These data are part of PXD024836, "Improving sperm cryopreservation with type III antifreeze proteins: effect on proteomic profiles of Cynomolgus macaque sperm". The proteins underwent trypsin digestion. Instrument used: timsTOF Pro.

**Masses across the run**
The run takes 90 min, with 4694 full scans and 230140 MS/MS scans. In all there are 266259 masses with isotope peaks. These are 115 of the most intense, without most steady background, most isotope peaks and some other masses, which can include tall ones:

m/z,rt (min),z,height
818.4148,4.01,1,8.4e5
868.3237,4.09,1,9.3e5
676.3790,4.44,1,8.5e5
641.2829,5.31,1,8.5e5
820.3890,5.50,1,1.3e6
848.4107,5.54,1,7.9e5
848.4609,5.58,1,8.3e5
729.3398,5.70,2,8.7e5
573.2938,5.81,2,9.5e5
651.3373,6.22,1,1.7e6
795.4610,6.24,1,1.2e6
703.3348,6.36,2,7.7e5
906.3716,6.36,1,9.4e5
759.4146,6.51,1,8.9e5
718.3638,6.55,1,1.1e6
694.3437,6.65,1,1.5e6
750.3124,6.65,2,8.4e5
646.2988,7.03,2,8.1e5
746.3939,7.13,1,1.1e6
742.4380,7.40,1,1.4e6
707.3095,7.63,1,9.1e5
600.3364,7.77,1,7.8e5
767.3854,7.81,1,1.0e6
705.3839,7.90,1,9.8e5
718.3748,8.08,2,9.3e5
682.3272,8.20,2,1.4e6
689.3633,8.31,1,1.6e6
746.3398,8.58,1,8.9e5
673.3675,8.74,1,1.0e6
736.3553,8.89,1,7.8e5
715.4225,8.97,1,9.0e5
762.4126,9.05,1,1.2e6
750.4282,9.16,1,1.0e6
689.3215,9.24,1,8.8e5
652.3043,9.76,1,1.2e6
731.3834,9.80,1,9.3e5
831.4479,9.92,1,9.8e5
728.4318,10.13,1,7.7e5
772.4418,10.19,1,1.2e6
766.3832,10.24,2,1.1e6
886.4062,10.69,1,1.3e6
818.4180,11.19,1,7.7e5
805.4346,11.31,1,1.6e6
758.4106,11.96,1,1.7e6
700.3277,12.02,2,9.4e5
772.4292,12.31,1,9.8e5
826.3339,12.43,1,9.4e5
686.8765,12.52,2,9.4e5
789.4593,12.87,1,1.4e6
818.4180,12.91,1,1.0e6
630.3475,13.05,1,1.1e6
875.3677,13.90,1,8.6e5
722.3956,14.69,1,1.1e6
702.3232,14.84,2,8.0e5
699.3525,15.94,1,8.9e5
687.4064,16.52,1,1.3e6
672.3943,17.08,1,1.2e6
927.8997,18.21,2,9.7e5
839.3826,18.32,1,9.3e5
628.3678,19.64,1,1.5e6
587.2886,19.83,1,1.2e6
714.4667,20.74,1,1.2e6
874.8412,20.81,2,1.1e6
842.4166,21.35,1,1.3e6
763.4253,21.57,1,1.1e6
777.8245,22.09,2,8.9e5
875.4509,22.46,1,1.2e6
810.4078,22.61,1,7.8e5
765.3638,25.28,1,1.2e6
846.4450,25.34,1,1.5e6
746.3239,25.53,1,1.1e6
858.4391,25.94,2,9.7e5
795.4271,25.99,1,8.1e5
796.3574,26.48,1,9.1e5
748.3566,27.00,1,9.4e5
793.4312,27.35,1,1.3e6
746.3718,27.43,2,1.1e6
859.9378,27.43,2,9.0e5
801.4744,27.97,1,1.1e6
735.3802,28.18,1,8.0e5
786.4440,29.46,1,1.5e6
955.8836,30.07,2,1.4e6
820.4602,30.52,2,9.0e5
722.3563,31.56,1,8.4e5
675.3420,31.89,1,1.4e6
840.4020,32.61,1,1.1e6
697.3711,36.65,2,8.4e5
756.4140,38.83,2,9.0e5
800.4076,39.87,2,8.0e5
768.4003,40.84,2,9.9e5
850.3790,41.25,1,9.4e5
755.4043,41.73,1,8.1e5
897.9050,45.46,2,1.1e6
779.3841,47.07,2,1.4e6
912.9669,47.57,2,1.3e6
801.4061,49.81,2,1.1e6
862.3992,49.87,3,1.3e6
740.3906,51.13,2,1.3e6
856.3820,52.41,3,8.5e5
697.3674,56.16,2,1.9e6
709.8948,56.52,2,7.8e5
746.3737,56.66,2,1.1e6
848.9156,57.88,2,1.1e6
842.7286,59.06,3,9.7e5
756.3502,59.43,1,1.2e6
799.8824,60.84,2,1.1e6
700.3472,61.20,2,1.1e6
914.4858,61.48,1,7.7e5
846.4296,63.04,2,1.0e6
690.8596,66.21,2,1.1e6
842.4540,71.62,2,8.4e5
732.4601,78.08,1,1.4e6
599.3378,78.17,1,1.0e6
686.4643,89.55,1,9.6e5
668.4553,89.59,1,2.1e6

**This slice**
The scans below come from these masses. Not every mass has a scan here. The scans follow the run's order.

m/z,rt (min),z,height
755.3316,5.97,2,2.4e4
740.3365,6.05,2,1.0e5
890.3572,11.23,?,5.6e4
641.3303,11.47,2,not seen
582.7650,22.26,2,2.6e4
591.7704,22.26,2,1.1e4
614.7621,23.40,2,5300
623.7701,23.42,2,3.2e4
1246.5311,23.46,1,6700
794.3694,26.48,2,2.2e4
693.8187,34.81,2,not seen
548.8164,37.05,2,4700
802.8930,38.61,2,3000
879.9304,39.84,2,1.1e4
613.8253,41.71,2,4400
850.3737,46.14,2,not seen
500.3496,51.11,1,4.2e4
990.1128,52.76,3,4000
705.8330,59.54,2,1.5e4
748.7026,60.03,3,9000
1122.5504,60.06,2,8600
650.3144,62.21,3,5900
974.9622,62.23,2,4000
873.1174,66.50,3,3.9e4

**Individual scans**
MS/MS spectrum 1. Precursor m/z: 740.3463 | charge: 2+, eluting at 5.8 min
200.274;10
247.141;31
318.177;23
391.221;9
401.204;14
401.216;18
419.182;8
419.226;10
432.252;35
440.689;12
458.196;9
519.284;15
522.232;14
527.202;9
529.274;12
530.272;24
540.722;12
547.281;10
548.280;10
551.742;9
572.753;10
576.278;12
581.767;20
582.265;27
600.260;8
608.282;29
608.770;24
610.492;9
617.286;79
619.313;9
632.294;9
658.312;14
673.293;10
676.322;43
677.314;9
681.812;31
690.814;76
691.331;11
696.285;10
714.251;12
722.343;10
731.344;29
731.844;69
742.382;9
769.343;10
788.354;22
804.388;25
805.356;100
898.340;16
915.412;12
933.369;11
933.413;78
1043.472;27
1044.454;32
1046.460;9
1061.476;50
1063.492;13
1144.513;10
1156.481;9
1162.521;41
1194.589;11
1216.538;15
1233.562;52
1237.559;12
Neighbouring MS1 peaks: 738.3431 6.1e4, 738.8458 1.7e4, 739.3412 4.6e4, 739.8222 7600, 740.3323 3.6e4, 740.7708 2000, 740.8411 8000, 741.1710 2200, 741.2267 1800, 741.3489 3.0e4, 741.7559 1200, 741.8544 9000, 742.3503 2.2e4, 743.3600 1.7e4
Assignments: 805.356: y(6), 617.286: y(10)²⁺, 933.413: b(8), 690.814: y(11)²⁺, 731.844: precursor-NH3²⁺, 1233.562: y(10), 1061.476: y(8), 676.322: y(5), 1162.521: y(9), 432.252: y(3), 1044.454: y(8)-NH3, 247.141: b(2), 681.812: y(11)-H2O²⁺, 608.282: y(10)-H2O²⁺, 731.344: precursor-H2O²⁺, 582.265: y(9)²⁺ iso1, 1043.472: y(8)-H2O, 804.388: b(7), 608.770: y(10)-NH3²⁺, 318.177: b(3), 581.767: y(9)²⁺, 401.216: b(4)-H2O, 519.284: a(5), 1216.538: y(10)-NH3, 658.312: b(6)-NH3, 522.232: y(8)-H2O²⁺, 915.412: b(8)-H2O, 529.274: b(5)-H2O, 419.226: b(4), 572.753: y(9)-H2O²⁺, 1144.513: y(9)-H2O, 547.281: b(5)
Proposed peptide: VFATQQEEDREK [99%]

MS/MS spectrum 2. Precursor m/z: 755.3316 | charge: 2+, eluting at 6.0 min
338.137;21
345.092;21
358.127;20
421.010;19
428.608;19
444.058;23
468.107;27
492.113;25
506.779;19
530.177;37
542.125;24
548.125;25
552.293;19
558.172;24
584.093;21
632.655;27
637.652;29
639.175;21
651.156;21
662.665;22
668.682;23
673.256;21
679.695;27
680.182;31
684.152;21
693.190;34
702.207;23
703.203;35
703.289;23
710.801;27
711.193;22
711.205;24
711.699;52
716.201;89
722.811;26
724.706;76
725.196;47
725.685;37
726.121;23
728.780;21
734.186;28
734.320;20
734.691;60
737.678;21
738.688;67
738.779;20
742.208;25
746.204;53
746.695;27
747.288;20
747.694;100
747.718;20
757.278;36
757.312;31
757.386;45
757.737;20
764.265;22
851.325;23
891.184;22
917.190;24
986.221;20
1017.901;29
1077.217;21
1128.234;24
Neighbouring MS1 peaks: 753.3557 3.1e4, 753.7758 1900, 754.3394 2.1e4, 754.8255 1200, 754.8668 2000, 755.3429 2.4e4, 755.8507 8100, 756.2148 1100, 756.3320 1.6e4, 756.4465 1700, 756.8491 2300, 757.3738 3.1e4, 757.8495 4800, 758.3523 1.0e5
Assignments: no assignments
Proposed peptide: unknown

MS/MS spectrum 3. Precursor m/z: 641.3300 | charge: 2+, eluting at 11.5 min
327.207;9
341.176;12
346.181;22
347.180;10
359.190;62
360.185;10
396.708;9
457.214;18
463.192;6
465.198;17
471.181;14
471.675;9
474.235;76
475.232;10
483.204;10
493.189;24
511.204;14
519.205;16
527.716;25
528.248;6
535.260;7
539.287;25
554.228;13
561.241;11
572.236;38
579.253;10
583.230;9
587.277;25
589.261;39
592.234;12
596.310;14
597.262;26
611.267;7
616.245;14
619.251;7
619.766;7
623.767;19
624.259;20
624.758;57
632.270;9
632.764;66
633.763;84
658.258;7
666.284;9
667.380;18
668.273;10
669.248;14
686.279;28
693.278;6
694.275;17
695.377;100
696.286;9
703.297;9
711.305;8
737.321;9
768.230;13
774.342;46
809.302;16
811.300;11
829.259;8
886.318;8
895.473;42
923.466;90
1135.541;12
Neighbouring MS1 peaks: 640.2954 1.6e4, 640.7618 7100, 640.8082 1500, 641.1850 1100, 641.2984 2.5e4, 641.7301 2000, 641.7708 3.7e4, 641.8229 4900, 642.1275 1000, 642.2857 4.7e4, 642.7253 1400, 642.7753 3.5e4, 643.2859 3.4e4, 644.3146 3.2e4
Assignments: 695.377: b(7), 923.466: b(9), 359.190: y(3), 895.473: a(9), 597.262: internal PDGVPM, 587.277: y(5), 539.287: b(5), 667.380: a(7), 596.310: b(6), 1135.541: b(11), 341.176: y(3)-H2O, 327.207: b(3)
Proposed peptide: LGRPDGVPMPDK [75%]

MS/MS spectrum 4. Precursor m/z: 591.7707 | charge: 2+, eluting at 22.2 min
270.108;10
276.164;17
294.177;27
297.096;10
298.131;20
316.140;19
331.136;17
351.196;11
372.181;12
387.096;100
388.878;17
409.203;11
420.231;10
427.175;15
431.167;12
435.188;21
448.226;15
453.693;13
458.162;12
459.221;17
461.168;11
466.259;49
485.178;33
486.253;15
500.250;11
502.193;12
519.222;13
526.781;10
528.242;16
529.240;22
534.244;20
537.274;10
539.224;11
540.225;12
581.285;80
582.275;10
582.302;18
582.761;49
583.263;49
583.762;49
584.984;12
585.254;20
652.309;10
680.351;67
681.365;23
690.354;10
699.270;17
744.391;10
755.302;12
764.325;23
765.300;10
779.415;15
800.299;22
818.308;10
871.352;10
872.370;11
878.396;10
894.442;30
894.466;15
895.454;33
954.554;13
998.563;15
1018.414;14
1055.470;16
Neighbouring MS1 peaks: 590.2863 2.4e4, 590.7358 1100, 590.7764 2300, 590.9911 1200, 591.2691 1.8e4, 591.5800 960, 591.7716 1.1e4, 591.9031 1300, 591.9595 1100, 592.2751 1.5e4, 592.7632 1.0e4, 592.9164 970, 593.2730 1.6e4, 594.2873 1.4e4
Assignments: 581.285: y(5), 680.351: y(6), 583.762: precursor-H2O²⁺ iso2, 466.259: y(4), 583.263: precursor-H2O²⁺ iso1, 582.761: precursor-H2O²⁺, 485.178: b(4)-H2O, 894.442: y(8), 294.177: y(2), 699.270: b(6)-H2O, 779.415: y(7), 1018.414: b(9)-H2O, 519.222: y(9)-NH3²⁺, 871.352: b(8)-H2O
Proposed peptide: QC(cam)DVVDTAFK [99%]

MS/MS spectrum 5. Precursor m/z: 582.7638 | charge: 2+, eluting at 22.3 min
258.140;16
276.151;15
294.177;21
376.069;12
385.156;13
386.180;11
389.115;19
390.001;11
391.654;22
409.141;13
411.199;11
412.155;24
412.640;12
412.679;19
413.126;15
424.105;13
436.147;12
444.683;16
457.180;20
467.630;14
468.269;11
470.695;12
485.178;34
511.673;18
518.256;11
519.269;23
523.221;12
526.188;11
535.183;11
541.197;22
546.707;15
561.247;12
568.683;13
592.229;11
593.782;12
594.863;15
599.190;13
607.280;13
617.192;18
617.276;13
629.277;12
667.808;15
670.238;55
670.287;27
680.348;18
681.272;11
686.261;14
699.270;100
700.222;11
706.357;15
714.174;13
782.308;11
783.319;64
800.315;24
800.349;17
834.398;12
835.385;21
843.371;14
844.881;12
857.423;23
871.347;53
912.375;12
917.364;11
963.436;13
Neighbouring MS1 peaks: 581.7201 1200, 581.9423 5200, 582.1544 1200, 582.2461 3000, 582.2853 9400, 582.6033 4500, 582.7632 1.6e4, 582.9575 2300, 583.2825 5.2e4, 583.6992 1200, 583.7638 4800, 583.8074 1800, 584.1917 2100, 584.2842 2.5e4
Assignments: no assignments
Proposed peptide: not identified

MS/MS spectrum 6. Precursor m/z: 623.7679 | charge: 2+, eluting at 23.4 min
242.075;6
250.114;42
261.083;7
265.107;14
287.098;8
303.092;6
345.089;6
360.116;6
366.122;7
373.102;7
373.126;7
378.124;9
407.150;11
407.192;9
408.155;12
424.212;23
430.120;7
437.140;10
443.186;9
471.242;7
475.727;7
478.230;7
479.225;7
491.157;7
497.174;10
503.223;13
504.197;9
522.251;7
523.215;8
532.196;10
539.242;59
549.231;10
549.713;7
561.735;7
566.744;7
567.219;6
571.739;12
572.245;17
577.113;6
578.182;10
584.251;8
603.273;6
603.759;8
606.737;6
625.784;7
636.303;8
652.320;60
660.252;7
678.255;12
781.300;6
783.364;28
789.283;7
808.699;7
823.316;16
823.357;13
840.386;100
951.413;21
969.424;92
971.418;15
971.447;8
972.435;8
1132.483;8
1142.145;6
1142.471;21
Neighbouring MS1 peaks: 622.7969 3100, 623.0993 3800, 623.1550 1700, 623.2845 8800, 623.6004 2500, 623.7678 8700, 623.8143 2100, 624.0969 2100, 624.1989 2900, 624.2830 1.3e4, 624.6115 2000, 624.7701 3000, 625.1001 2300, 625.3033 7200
Assignments: 840.386: y(7), 969.424: y(8), 652.320: y(5), 539.242: y(4), 250.114: a(2), 783.364: y(6), 424.212: y(3), 951.413: y(8)-H2O, 823.316: b(7), 823.357: y(7)-NH3, 407.150: b(3), 578.182: b(5)-NH3, 407.192: y(3)-NH3, 1132.483: y(9), 261.083: b(2)-NH3, 566.744: y(9)²⁺
Proposed peptide: NYEGMIDNYK [99%]

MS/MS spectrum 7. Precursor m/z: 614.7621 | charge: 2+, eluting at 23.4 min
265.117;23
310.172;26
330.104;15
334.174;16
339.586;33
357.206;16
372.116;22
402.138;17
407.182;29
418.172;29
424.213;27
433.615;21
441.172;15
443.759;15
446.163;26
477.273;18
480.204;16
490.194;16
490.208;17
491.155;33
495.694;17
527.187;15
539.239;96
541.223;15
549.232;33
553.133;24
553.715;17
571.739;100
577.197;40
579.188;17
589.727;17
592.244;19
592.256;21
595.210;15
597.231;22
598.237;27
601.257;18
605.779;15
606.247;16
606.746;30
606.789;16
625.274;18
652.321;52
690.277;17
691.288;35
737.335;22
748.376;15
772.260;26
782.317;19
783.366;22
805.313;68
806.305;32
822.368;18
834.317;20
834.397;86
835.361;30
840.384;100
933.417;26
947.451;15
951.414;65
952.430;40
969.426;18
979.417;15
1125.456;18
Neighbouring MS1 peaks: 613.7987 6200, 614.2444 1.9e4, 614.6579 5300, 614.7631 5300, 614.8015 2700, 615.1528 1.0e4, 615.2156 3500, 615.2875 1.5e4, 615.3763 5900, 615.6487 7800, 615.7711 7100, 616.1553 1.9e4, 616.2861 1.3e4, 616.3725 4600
Against scan 6, the neutral mass is about 18.01 Da lighter. The peaks in common include that scan's y(3), y(4), y(5), y(6) and y(7). Moved by the same mass: that scan's b(7) to 805.313, y(8) to 951.414.
Assignments: 840.384: y(7), 539.239: y(4), 805.313: b(7), 951.414: y(8), 652.321: y(5), 577.197: b(5), 549.232: y(9)-NH3²⁺, 407.182: y(3)-NH3, 424.213: y(3), 310.172: y(2), 446.163: b(4), 372.116: b(3)-NH3, 783.366: y(6), 822.368: y(7)-H2O, 690.277: b(6), 606.247: precursor-NH3²⁺
Proposed peptide: NYE(-h2o)GMIDNYK [85%]

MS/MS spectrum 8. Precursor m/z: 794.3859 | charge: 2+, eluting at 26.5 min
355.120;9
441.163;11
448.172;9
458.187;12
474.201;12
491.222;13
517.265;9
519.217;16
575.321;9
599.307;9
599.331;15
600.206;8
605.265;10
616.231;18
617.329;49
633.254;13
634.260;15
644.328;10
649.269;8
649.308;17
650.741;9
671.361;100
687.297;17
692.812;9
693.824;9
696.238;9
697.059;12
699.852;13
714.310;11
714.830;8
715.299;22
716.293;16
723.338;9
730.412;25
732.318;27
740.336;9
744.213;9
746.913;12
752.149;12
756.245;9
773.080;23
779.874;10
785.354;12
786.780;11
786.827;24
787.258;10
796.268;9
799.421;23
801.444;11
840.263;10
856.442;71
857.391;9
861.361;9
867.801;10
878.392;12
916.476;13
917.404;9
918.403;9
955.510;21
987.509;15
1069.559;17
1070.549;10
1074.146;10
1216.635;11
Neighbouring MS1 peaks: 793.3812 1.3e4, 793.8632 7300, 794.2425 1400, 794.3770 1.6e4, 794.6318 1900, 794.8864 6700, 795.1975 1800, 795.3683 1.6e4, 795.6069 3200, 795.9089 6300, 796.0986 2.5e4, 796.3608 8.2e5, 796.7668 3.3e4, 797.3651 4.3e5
Assignments: 671.361: y(6), 856.442: y(8), 732.318: b(7), 799.421: y(7), 715.299: b(7)-NH3, 955.510: y(9), 616.231: b(6)-NH3, 1069.559: y(10), 519.217: b(5), 491.222: a(5), 699.852: y(13)-NH3²⁺, 633.254: b(6), 1216.635: y(11), 714.310: b(7)-H2O, 644.328: y(12)²⁺, 355.120: b(4)-NH3, 917.404: b(9), 918.403: b(9) iso1
Proposed peptide: GDQAFNVGQPQEGLK [99%]

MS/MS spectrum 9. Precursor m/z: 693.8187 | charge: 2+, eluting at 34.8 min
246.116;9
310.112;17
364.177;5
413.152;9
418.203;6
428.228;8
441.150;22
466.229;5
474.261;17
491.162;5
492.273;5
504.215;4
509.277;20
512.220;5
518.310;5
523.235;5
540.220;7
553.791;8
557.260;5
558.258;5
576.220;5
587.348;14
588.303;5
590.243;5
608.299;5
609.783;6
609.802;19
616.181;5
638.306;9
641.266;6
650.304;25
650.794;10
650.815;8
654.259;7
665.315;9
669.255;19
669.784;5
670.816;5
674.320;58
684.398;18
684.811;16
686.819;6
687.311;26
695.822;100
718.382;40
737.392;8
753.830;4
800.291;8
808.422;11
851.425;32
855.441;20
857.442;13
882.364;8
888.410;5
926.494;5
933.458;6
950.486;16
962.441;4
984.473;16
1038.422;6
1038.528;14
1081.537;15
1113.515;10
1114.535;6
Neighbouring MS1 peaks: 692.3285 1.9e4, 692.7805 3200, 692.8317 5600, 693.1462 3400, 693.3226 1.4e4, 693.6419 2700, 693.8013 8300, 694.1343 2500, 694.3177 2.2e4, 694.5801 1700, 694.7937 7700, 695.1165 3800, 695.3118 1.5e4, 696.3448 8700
Assignments: 718.382: y(6), 650.304: y(10)²⁺, 855.441: y(7), 669.255: b(5), 474.261: y(4), 984.473: y(8), 684.811: precursor-H2O²⁺, 587.348: y(5), 1113.515: y(9), 246.116: a(2), 800.291: b(6), 428.228: y(7)²⁺, 557.260: y(9)²⁺
Proposed peptide: SWEEHMIEIGR [99%]

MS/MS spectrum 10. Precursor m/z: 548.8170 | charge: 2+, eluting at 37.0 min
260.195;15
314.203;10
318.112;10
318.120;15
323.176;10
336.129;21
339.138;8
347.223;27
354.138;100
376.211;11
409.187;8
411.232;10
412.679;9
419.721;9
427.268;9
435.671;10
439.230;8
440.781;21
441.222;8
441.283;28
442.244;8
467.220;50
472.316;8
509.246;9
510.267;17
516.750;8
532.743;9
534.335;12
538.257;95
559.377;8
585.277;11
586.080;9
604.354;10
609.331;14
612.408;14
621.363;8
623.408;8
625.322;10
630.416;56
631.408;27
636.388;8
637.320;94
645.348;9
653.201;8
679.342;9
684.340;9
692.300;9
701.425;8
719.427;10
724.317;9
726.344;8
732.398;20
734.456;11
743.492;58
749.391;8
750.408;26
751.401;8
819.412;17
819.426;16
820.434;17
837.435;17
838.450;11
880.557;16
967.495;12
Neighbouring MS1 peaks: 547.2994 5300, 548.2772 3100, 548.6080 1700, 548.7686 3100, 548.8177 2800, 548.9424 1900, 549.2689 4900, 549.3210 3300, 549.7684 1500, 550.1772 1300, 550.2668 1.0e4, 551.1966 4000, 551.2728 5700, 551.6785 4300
Assignments: 354.138: b(3), 538.257: b(5), 637.320: b(6), 743.492: y(7), 630.416: y(6), 467.220: b(4), 347.223: y(3), 750.408: b(7), 440.781: y(8)²⁺, 336.129: b(3)-H2O, 732.398: b(7)-H2O, 837.435: b(8), 880.557: y(8), 819.426: b(8)-H2O, 260.195: y(2), 609.331: a(6), 612.408: y(6)-H2O, 314.203: internal ISI, 559.377: y(5)
Proposed peptide: SEHLAVISIK [99%]

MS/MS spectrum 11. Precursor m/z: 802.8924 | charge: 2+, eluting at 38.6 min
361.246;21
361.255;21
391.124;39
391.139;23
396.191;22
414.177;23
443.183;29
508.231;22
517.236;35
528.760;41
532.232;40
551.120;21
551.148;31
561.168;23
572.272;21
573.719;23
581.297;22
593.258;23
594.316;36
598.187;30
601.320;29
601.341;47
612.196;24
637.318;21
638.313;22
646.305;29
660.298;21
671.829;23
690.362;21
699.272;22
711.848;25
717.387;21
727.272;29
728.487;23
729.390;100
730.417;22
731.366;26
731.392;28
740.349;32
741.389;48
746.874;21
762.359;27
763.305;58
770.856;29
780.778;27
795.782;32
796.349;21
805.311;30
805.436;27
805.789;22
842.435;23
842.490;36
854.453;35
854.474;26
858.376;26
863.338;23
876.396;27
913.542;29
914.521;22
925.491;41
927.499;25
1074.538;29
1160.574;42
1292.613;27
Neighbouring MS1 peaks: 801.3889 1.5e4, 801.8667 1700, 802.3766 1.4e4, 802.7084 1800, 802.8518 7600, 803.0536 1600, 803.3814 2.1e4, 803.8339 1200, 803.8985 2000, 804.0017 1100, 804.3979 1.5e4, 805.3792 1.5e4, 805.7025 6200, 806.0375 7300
Assignments: 729.390: y(6), 763.305: b(7), 601.341: y(5), 1160.574: y(10), 528.760: y(9)-NH3²⁺, 532.232: b(5), 842.490: y(7), 646.305: y(11)²⁺, 876.396: b(8), 858.376: b(8)-H2O, 637.318: y(11)-H2O²⁺, 572.272: y(10)-NH3²⁺
Proposed peptide: ALEMSC(cam)AIQNQLAR [90%]
Likely interfering peptide: DM(ox)QC(cam)QALFGYQVK, charge 2, m/z 802.36; its peaks: 391.124: b(3), 594.316: y(5), 741.389: y(6), 854.474: y(7)

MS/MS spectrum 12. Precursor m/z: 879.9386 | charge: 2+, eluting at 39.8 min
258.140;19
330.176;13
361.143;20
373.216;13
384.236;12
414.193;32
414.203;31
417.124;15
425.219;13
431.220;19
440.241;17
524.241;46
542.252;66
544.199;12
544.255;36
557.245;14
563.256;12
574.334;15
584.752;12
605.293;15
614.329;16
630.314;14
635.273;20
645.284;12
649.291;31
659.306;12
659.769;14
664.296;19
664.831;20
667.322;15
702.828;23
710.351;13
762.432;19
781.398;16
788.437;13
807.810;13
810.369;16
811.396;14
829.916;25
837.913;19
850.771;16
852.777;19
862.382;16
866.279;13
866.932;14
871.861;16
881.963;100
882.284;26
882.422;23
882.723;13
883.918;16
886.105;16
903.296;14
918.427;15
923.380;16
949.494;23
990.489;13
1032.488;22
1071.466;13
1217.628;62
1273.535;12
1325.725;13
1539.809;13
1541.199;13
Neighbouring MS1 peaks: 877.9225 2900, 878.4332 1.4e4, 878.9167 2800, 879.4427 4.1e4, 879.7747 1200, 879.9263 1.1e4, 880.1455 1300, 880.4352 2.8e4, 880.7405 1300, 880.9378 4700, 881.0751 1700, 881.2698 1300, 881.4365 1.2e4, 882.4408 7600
Assignments: 542.252: b(5), 1217.628: y(12), 524.241: b(5)-H2O, 414.203: b(4), 882.422: b(9), 664.831: y(13)-NH3²⁺, 258.140: y(2)-NH3, 762.432: y(7), 811.396: b(8), 710.351: b(7)
Proposed peptide: TPQSQPATADSTVTVQK [75%]

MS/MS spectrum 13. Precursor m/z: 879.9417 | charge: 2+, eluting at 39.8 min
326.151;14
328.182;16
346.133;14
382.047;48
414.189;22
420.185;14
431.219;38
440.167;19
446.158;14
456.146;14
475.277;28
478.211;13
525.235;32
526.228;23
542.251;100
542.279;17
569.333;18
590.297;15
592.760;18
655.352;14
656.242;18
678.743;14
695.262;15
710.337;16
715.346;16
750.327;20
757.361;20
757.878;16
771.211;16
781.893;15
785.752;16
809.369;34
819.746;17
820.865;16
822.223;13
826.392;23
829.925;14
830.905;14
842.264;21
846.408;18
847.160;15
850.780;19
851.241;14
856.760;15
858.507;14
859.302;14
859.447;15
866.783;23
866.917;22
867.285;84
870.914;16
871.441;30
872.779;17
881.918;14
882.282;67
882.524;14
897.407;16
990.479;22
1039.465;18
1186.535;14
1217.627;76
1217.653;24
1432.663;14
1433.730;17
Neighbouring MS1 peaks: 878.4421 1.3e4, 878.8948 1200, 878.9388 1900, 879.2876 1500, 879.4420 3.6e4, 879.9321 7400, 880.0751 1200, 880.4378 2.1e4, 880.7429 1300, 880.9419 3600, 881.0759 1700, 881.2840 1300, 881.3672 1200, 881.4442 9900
Assignments: no assignments
Proposed peptide: unknown

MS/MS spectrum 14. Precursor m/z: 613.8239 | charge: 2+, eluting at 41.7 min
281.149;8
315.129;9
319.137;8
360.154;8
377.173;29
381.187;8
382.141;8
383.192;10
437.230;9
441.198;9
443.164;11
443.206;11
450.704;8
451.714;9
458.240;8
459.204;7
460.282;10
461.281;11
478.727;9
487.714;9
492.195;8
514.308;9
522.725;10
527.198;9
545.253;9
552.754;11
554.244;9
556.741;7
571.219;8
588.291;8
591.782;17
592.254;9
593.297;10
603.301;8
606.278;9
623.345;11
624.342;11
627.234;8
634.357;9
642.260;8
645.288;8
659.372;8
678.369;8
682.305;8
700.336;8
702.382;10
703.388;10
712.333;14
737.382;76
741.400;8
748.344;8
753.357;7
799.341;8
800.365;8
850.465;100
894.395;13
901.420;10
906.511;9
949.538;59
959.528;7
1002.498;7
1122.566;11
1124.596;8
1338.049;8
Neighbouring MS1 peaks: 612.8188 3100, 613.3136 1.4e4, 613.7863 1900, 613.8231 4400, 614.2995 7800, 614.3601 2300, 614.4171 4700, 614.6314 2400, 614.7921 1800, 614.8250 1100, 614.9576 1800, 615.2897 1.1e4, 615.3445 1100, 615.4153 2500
Assignments: 850.465: y(7), 737.382: y(6), 949.538: y(8), 377.173: b(3), 623.345: y(5), 460.282: y(4), 360.154: b(3)-NH3
Proposed peptide: NYVLNYLATR [99%]

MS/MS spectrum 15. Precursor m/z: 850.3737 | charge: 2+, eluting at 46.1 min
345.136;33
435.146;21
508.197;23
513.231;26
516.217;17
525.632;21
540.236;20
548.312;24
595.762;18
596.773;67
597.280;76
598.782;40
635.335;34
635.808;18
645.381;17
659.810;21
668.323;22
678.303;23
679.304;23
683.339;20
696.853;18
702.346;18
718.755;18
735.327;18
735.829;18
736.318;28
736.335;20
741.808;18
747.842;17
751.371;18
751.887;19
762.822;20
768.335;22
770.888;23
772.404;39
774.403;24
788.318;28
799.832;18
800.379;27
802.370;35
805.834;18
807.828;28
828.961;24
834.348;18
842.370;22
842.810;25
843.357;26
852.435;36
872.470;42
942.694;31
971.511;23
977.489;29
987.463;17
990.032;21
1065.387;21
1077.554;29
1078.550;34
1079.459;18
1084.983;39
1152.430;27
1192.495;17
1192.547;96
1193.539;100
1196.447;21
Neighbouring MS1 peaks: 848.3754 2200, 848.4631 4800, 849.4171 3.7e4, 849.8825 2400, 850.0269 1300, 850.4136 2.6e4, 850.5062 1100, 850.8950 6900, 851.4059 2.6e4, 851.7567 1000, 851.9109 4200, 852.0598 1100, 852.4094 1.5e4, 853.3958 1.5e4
Assignments: 1192.547: y(9), 597.280: y(9)²⁺ iso1, 596.773: y(9)²⁺, 772.404: y(6), 635.335: y(5), 345.136: b(3), 1152.430: b(9), 548.312: y(4), 678.303: y(10)²⁺, 508.197: b(4), 1065.387: b(8), 736.335: y(11)²⁺ iso2, 735.829: y(11)²⁺ iso1, 735.327: y(11)²⁺
Proposed peptide: TENYPC(cam)YHSYLPR [75%]

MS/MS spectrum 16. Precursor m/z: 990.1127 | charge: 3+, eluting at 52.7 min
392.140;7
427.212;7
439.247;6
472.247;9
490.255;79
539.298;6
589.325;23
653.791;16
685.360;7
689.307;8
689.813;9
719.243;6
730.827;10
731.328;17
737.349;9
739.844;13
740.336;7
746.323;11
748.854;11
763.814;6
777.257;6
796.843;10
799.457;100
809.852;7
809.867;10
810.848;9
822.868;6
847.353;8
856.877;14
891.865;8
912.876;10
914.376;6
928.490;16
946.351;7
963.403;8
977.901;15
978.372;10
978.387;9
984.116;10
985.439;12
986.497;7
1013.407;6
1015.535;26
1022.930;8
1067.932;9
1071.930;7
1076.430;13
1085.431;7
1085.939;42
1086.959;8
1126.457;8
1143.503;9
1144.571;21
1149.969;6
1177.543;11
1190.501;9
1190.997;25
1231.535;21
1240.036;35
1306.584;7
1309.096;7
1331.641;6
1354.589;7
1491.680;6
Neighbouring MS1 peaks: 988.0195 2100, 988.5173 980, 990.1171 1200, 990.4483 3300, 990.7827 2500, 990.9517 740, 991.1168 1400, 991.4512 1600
Assignments: 799.457: y(7), 490.255: y(4), 1240.036: b(22)²⁺, 1015.535: y(9), 589.325: y(5), 1144.571: y(10), 731.328: b(13)-H2O²⁺ iso1, 653.791: b(11)²⁺, 928.490: y(8), 1076.430: b(19)-H2O²⁺, 739.844: b(13)²⁺, 1177.543: b(10), 730.827: b(13)-H2O²⁺, 984.116: precursor-H2O³⁺, 912.876: b(16)²⁺, 689.813: b(12)²⁺ iso1, 810.848: b(14)-H2O²⁺, 472.247: y(4)-H2O, 1190.501: b(21)²⁺, 689.307: b(12)²⁺, 427.212: internal SEPL, 685.360: b(6), 1306.584: b(11), 392.140: internal FDE, 1085.431: b(19)²⁺, 1354.589: b(24)²⁺, 822.868: y(15)-H2O²⁺, 439.247: internal EPLV
Proposed peptide: SISHIFTFDEEATC(cam)ADESEPLVQTNK [90%]

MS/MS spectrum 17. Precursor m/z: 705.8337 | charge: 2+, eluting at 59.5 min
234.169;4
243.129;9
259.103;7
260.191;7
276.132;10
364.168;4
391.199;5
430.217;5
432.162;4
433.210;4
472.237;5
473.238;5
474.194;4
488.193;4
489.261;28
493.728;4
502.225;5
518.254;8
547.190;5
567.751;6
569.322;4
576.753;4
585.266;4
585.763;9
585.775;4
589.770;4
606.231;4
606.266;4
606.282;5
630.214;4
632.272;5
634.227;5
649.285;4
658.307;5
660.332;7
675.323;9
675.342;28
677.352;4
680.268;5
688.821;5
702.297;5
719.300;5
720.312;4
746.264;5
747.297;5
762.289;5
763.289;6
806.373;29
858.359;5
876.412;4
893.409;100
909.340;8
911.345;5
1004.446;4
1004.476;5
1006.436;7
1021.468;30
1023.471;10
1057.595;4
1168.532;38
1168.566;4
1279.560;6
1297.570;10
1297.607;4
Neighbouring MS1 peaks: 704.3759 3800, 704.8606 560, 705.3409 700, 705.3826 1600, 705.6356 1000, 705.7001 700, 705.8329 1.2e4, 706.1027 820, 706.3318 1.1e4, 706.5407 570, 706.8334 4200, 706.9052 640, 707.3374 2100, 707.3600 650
Assignments: 893.409: y(7), 1168.532: y(9), 1021.468: y(8), 806.373: y(6), 489.261: y(4), 675.342: y(5), 276.132: internal FQ, 1297.570: y(10), 243.129: b(2), 518.254: b(4), 260.191: y(2), 1279.560: y(10)-H2O, 547.190: internal MWND, 719.300: b(6)-NH3, 658.307: y(5)-NH3, 472.237: y(4)-NH3, 502.225: y(8)-H2O²⁺, 1004.446: y(8)-NH3, 432.162: internal MWN, 649.285: y(10)²⁺
Proposed peptide: LEFQSMWNDLK [99%]

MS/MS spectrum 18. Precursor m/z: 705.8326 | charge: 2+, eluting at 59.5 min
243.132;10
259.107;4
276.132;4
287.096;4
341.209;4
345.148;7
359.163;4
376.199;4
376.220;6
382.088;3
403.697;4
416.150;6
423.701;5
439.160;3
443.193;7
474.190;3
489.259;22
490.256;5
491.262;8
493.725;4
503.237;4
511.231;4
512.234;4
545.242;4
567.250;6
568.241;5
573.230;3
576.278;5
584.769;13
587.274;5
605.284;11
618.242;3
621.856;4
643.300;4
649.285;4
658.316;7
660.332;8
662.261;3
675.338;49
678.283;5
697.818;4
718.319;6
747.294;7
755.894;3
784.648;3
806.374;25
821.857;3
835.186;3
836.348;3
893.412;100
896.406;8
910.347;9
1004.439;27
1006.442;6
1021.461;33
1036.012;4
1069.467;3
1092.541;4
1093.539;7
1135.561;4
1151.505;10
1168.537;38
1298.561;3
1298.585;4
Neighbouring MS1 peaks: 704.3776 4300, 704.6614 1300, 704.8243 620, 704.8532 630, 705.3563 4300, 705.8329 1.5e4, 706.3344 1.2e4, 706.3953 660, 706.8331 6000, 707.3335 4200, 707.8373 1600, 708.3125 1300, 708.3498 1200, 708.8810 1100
Same precursor as scan 17 and at about the same time. Shared peaks include scan 17's b(2), y(4), y(5), y(6), y(7), y(8), y(9) and y(10)²⁺.
Assignments: 893.412: y(7), 675.338: y(5), 1168.537: y(9), 1021.461: y(8), 1004.439: y(8)-NH3, 806.374: y(6), 489.259: y(4), 584.769: y(9)²⁺, 605.284: b(5), 243.132: b(2), 1151.505: y(9)-NH3, 658.316: y(5)-NH3, 718.319: b(6)-H2O, 416.150: internal WND, 587.274: b(5)-H2O, 511.231: y(8)²⁺, 403.697: y(6)²⁺, 276.132: internal FQ, 649.285: y(10)²⁺
Proposed peptide: LEFQSMWNDLK [99%]

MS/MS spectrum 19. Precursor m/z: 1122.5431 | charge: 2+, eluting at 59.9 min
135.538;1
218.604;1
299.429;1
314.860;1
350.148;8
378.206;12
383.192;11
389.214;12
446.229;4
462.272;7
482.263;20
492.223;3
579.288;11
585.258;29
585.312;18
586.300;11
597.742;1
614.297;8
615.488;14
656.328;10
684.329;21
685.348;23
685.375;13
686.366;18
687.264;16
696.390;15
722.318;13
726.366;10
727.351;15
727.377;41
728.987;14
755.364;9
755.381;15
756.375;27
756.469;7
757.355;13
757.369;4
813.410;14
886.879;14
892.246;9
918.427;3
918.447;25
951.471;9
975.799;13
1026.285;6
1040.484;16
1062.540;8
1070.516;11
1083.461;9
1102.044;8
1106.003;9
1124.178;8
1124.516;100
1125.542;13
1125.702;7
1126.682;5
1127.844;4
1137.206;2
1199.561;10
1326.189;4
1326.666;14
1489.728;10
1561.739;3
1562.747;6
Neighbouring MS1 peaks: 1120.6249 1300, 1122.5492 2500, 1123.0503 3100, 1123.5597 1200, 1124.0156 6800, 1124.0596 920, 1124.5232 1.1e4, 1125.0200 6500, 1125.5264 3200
Assignments: 727.377: a(8), 918.447: b(9), 685.348: y(7), 684.329: b(7), 482.263: b(5), 755.381: b(8), 813.410: y(8), 1326.666: y(13), 1489.728: y(14), 446.229: y(4)
Proposed peptide: VPDGIMAAYPATMLQPAASPSR [90%]

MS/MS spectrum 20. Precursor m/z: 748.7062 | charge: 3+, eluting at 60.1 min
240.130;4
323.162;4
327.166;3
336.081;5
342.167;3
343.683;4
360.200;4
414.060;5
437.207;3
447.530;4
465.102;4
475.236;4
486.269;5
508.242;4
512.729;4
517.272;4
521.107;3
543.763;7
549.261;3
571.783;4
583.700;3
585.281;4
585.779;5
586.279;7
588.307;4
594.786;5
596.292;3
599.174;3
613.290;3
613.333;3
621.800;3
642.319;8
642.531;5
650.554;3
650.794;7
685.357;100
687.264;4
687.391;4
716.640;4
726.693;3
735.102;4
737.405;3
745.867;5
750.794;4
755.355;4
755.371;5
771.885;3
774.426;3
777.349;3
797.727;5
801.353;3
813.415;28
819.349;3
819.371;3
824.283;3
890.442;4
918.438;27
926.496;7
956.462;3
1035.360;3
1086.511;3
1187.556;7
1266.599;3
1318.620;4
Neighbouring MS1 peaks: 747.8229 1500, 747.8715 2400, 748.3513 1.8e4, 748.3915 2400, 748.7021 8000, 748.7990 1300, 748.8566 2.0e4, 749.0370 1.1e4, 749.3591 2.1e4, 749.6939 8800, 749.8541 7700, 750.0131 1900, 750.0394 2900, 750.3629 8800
Same neutral mass as scan 19, in a different charge state and at about the same time. Recurring here: scan 19's b(8), b(9), y(7) and y(8).
Assignments: 685.357: y(7), 813.415: y(8), 918.438: b(9), 642.319: internal PATMLQ, 1187.556: b(12), 926.496: y(9), 755.371: b(8), 890.442: a(9), 1318.620: b(13), 240.130: internal PAA, 517.272: y(5), 588.307: y(6), 771.885: y(15)-H2O²⁺, 327.166: internal PAAS, 1086.511: b(11), 613.290: b(6)
Proposed peptide: VPDGIMAAYPATMLQPAASPSR [90%]

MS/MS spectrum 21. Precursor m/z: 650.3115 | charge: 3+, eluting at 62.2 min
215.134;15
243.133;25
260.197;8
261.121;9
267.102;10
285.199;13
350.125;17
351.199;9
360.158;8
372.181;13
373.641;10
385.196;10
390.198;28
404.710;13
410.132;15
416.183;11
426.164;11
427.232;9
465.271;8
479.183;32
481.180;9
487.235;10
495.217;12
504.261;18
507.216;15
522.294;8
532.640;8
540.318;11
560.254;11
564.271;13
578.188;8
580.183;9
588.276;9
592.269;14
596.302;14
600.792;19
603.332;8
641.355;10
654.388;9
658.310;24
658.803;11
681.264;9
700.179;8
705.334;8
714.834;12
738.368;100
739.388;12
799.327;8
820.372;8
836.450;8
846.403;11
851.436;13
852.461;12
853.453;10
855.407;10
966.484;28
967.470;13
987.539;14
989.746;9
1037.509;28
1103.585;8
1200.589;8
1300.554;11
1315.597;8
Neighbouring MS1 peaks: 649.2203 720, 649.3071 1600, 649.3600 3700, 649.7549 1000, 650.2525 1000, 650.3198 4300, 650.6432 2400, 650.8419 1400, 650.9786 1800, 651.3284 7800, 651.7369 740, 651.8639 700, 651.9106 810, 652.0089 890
Assignments: 738.368: y(6), 479.183: internal PHED, 390.198: b(3), 966.484: y(8), 1037.509: y(9), 243.133: b(2), 658.310: y(11)²⁺, 600.792: y(10)²⁺, 504.261: y(4), 215.134: a(2), 410.132: internal MDY, 592.269: y(10)-NH3²⁺, 372.181: b(3)-H2O, 851.436: y(7), 495.217: internal HEDI, 714.834: y(12)-H2O²⁺, 487.235: y(4)-NH3, 1200.589: y(10), 1315.597: y(11), 360.158: internal LMD, 260.197: y(2)
Proposed peptide: LEFLMDYADLPHEDIK [99%]

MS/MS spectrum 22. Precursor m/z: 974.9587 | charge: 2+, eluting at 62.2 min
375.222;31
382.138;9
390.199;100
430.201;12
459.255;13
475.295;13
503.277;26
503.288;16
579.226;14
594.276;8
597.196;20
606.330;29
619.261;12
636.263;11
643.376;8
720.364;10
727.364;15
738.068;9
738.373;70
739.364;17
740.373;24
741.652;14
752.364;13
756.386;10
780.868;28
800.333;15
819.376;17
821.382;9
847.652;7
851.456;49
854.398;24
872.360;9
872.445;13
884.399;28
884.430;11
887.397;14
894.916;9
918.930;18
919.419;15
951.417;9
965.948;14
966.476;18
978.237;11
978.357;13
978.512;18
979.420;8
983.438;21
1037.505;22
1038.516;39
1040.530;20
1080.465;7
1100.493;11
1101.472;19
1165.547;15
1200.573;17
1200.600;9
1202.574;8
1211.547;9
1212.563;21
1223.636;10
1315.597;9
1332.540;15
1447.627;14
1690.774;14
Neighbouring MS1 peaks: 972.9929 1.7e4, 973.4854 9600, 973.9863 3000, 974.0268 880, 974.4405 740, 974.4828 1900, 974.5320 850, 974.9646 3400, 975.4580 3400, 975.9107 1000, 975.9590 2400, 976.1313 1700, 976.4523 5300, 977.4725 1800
Same neutral mass as scan 21, at another charge and at about the same time. Shared peaks include that scan's b(3), y(6), y(8), y(9), y(10) and y(11).
Assignments: 390.199: b(3), 738.373: y(6), 851.456: y(7), 375.222: y(3), 1037.505: y(9), 983.438: b(8), 966.476: y(8), 503.288: b(4), 965.948: precursor-H2O²⁺, 720.364: y(6)-H2O, 1200.600: y(10), 1315.597: y(11), 1211.547: b(10), 1080.465: b(9)-H2O
Proposed peptide: LEFLMDYADLPHEDIK [99%]

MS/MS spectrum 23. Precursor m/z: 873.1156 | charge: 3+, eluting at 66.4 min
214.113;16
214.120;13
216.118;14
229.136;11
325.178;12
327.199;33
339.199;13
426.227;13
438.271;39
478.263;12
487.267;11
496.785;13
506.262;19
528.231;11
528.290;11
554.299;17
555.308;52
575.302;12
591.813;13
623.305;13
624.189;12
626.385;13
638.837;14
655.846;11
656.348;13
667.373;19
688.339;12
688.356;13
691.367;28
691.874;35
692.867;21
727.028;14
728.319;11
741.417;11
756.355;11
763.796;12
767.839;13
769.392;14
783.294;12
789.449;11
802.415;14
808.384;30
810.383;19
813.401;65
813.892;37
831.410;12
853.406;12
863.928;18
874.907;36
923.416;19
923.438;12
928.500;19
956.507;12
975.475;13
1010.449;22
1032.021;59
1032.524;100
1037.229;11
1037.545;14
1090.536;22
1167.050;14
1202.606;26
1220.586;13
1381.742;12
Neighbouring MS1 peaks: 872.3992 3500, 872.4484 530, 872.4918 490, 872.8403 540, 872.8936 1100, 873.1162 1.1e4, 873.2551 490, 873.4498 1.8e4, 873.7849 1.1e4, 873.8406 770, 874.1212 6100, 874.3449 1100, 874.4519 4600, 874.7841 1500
Assignments: 691.874: b(12)²⁺ iso1, 808.384: y(7), 691.367: b(12)²⁺, 1010.449: y(9), 923.416: y(8), 506.262: y(4), 1037.545: b(9)-NH3, 591.813: b(10)²⁺, 626.385: b(5), 656.348: b(11)²⁺ iso1, 1381.742: b(12), 478.263: b(8)²⁺, 655.846: b(11)²⁺
Proposed peptide: K(carb)ILDINSQVQQALLSDTSNPAYR [40%]

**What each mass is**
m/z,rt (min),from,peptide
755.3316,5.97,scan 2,unassigned
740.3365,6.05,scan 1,VFATQQEEDREK
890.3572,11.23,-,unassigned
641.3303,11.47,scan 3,LGRPDGVPMPDK (uncertain)
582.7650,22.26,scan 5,unassigned
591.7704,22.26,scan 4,QC(cam)DVVDTAFK
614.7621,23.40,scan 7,NYE(-h2o)GMIDNYK
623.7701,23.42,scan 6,NYEGMIDNYK
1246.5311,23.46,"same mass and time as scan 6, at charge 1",NYEGMIDNYK
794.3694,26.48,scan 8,GDQAFNVGQPQEGLK
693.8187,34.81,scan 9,SWEEHMIEIGR
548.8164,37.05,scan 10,SEHLAVISIK
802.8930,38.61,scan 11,ALEMSC(cam)AIQNQLAR
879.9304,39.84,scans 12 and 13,TPQSQPATADSTVTVQK (uncertain)
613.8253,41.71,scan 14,NYVLNYLATR
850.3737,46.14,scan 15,TENYPC(cam)YHSYLPR (uncertain)
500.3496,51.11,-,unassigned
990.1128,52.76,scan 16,SISHIFTFDEEATC(cam)ADESEPLVQTNK
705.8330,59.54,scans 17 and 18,LEFQSMWNDLK
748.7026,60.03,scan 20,VPDGIMAAYPATMLQPAASPSR
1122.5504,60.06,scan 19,VPDGIMAAYPATMLQPAASPSR
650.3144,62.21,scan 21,LEFLMDYADLPHEDIK
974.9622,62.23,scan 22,LEFLMDYADLPHEDIK
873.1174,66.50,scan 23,K(carb)ILDINSQVQQALLSDTSNPAYR (only a guess)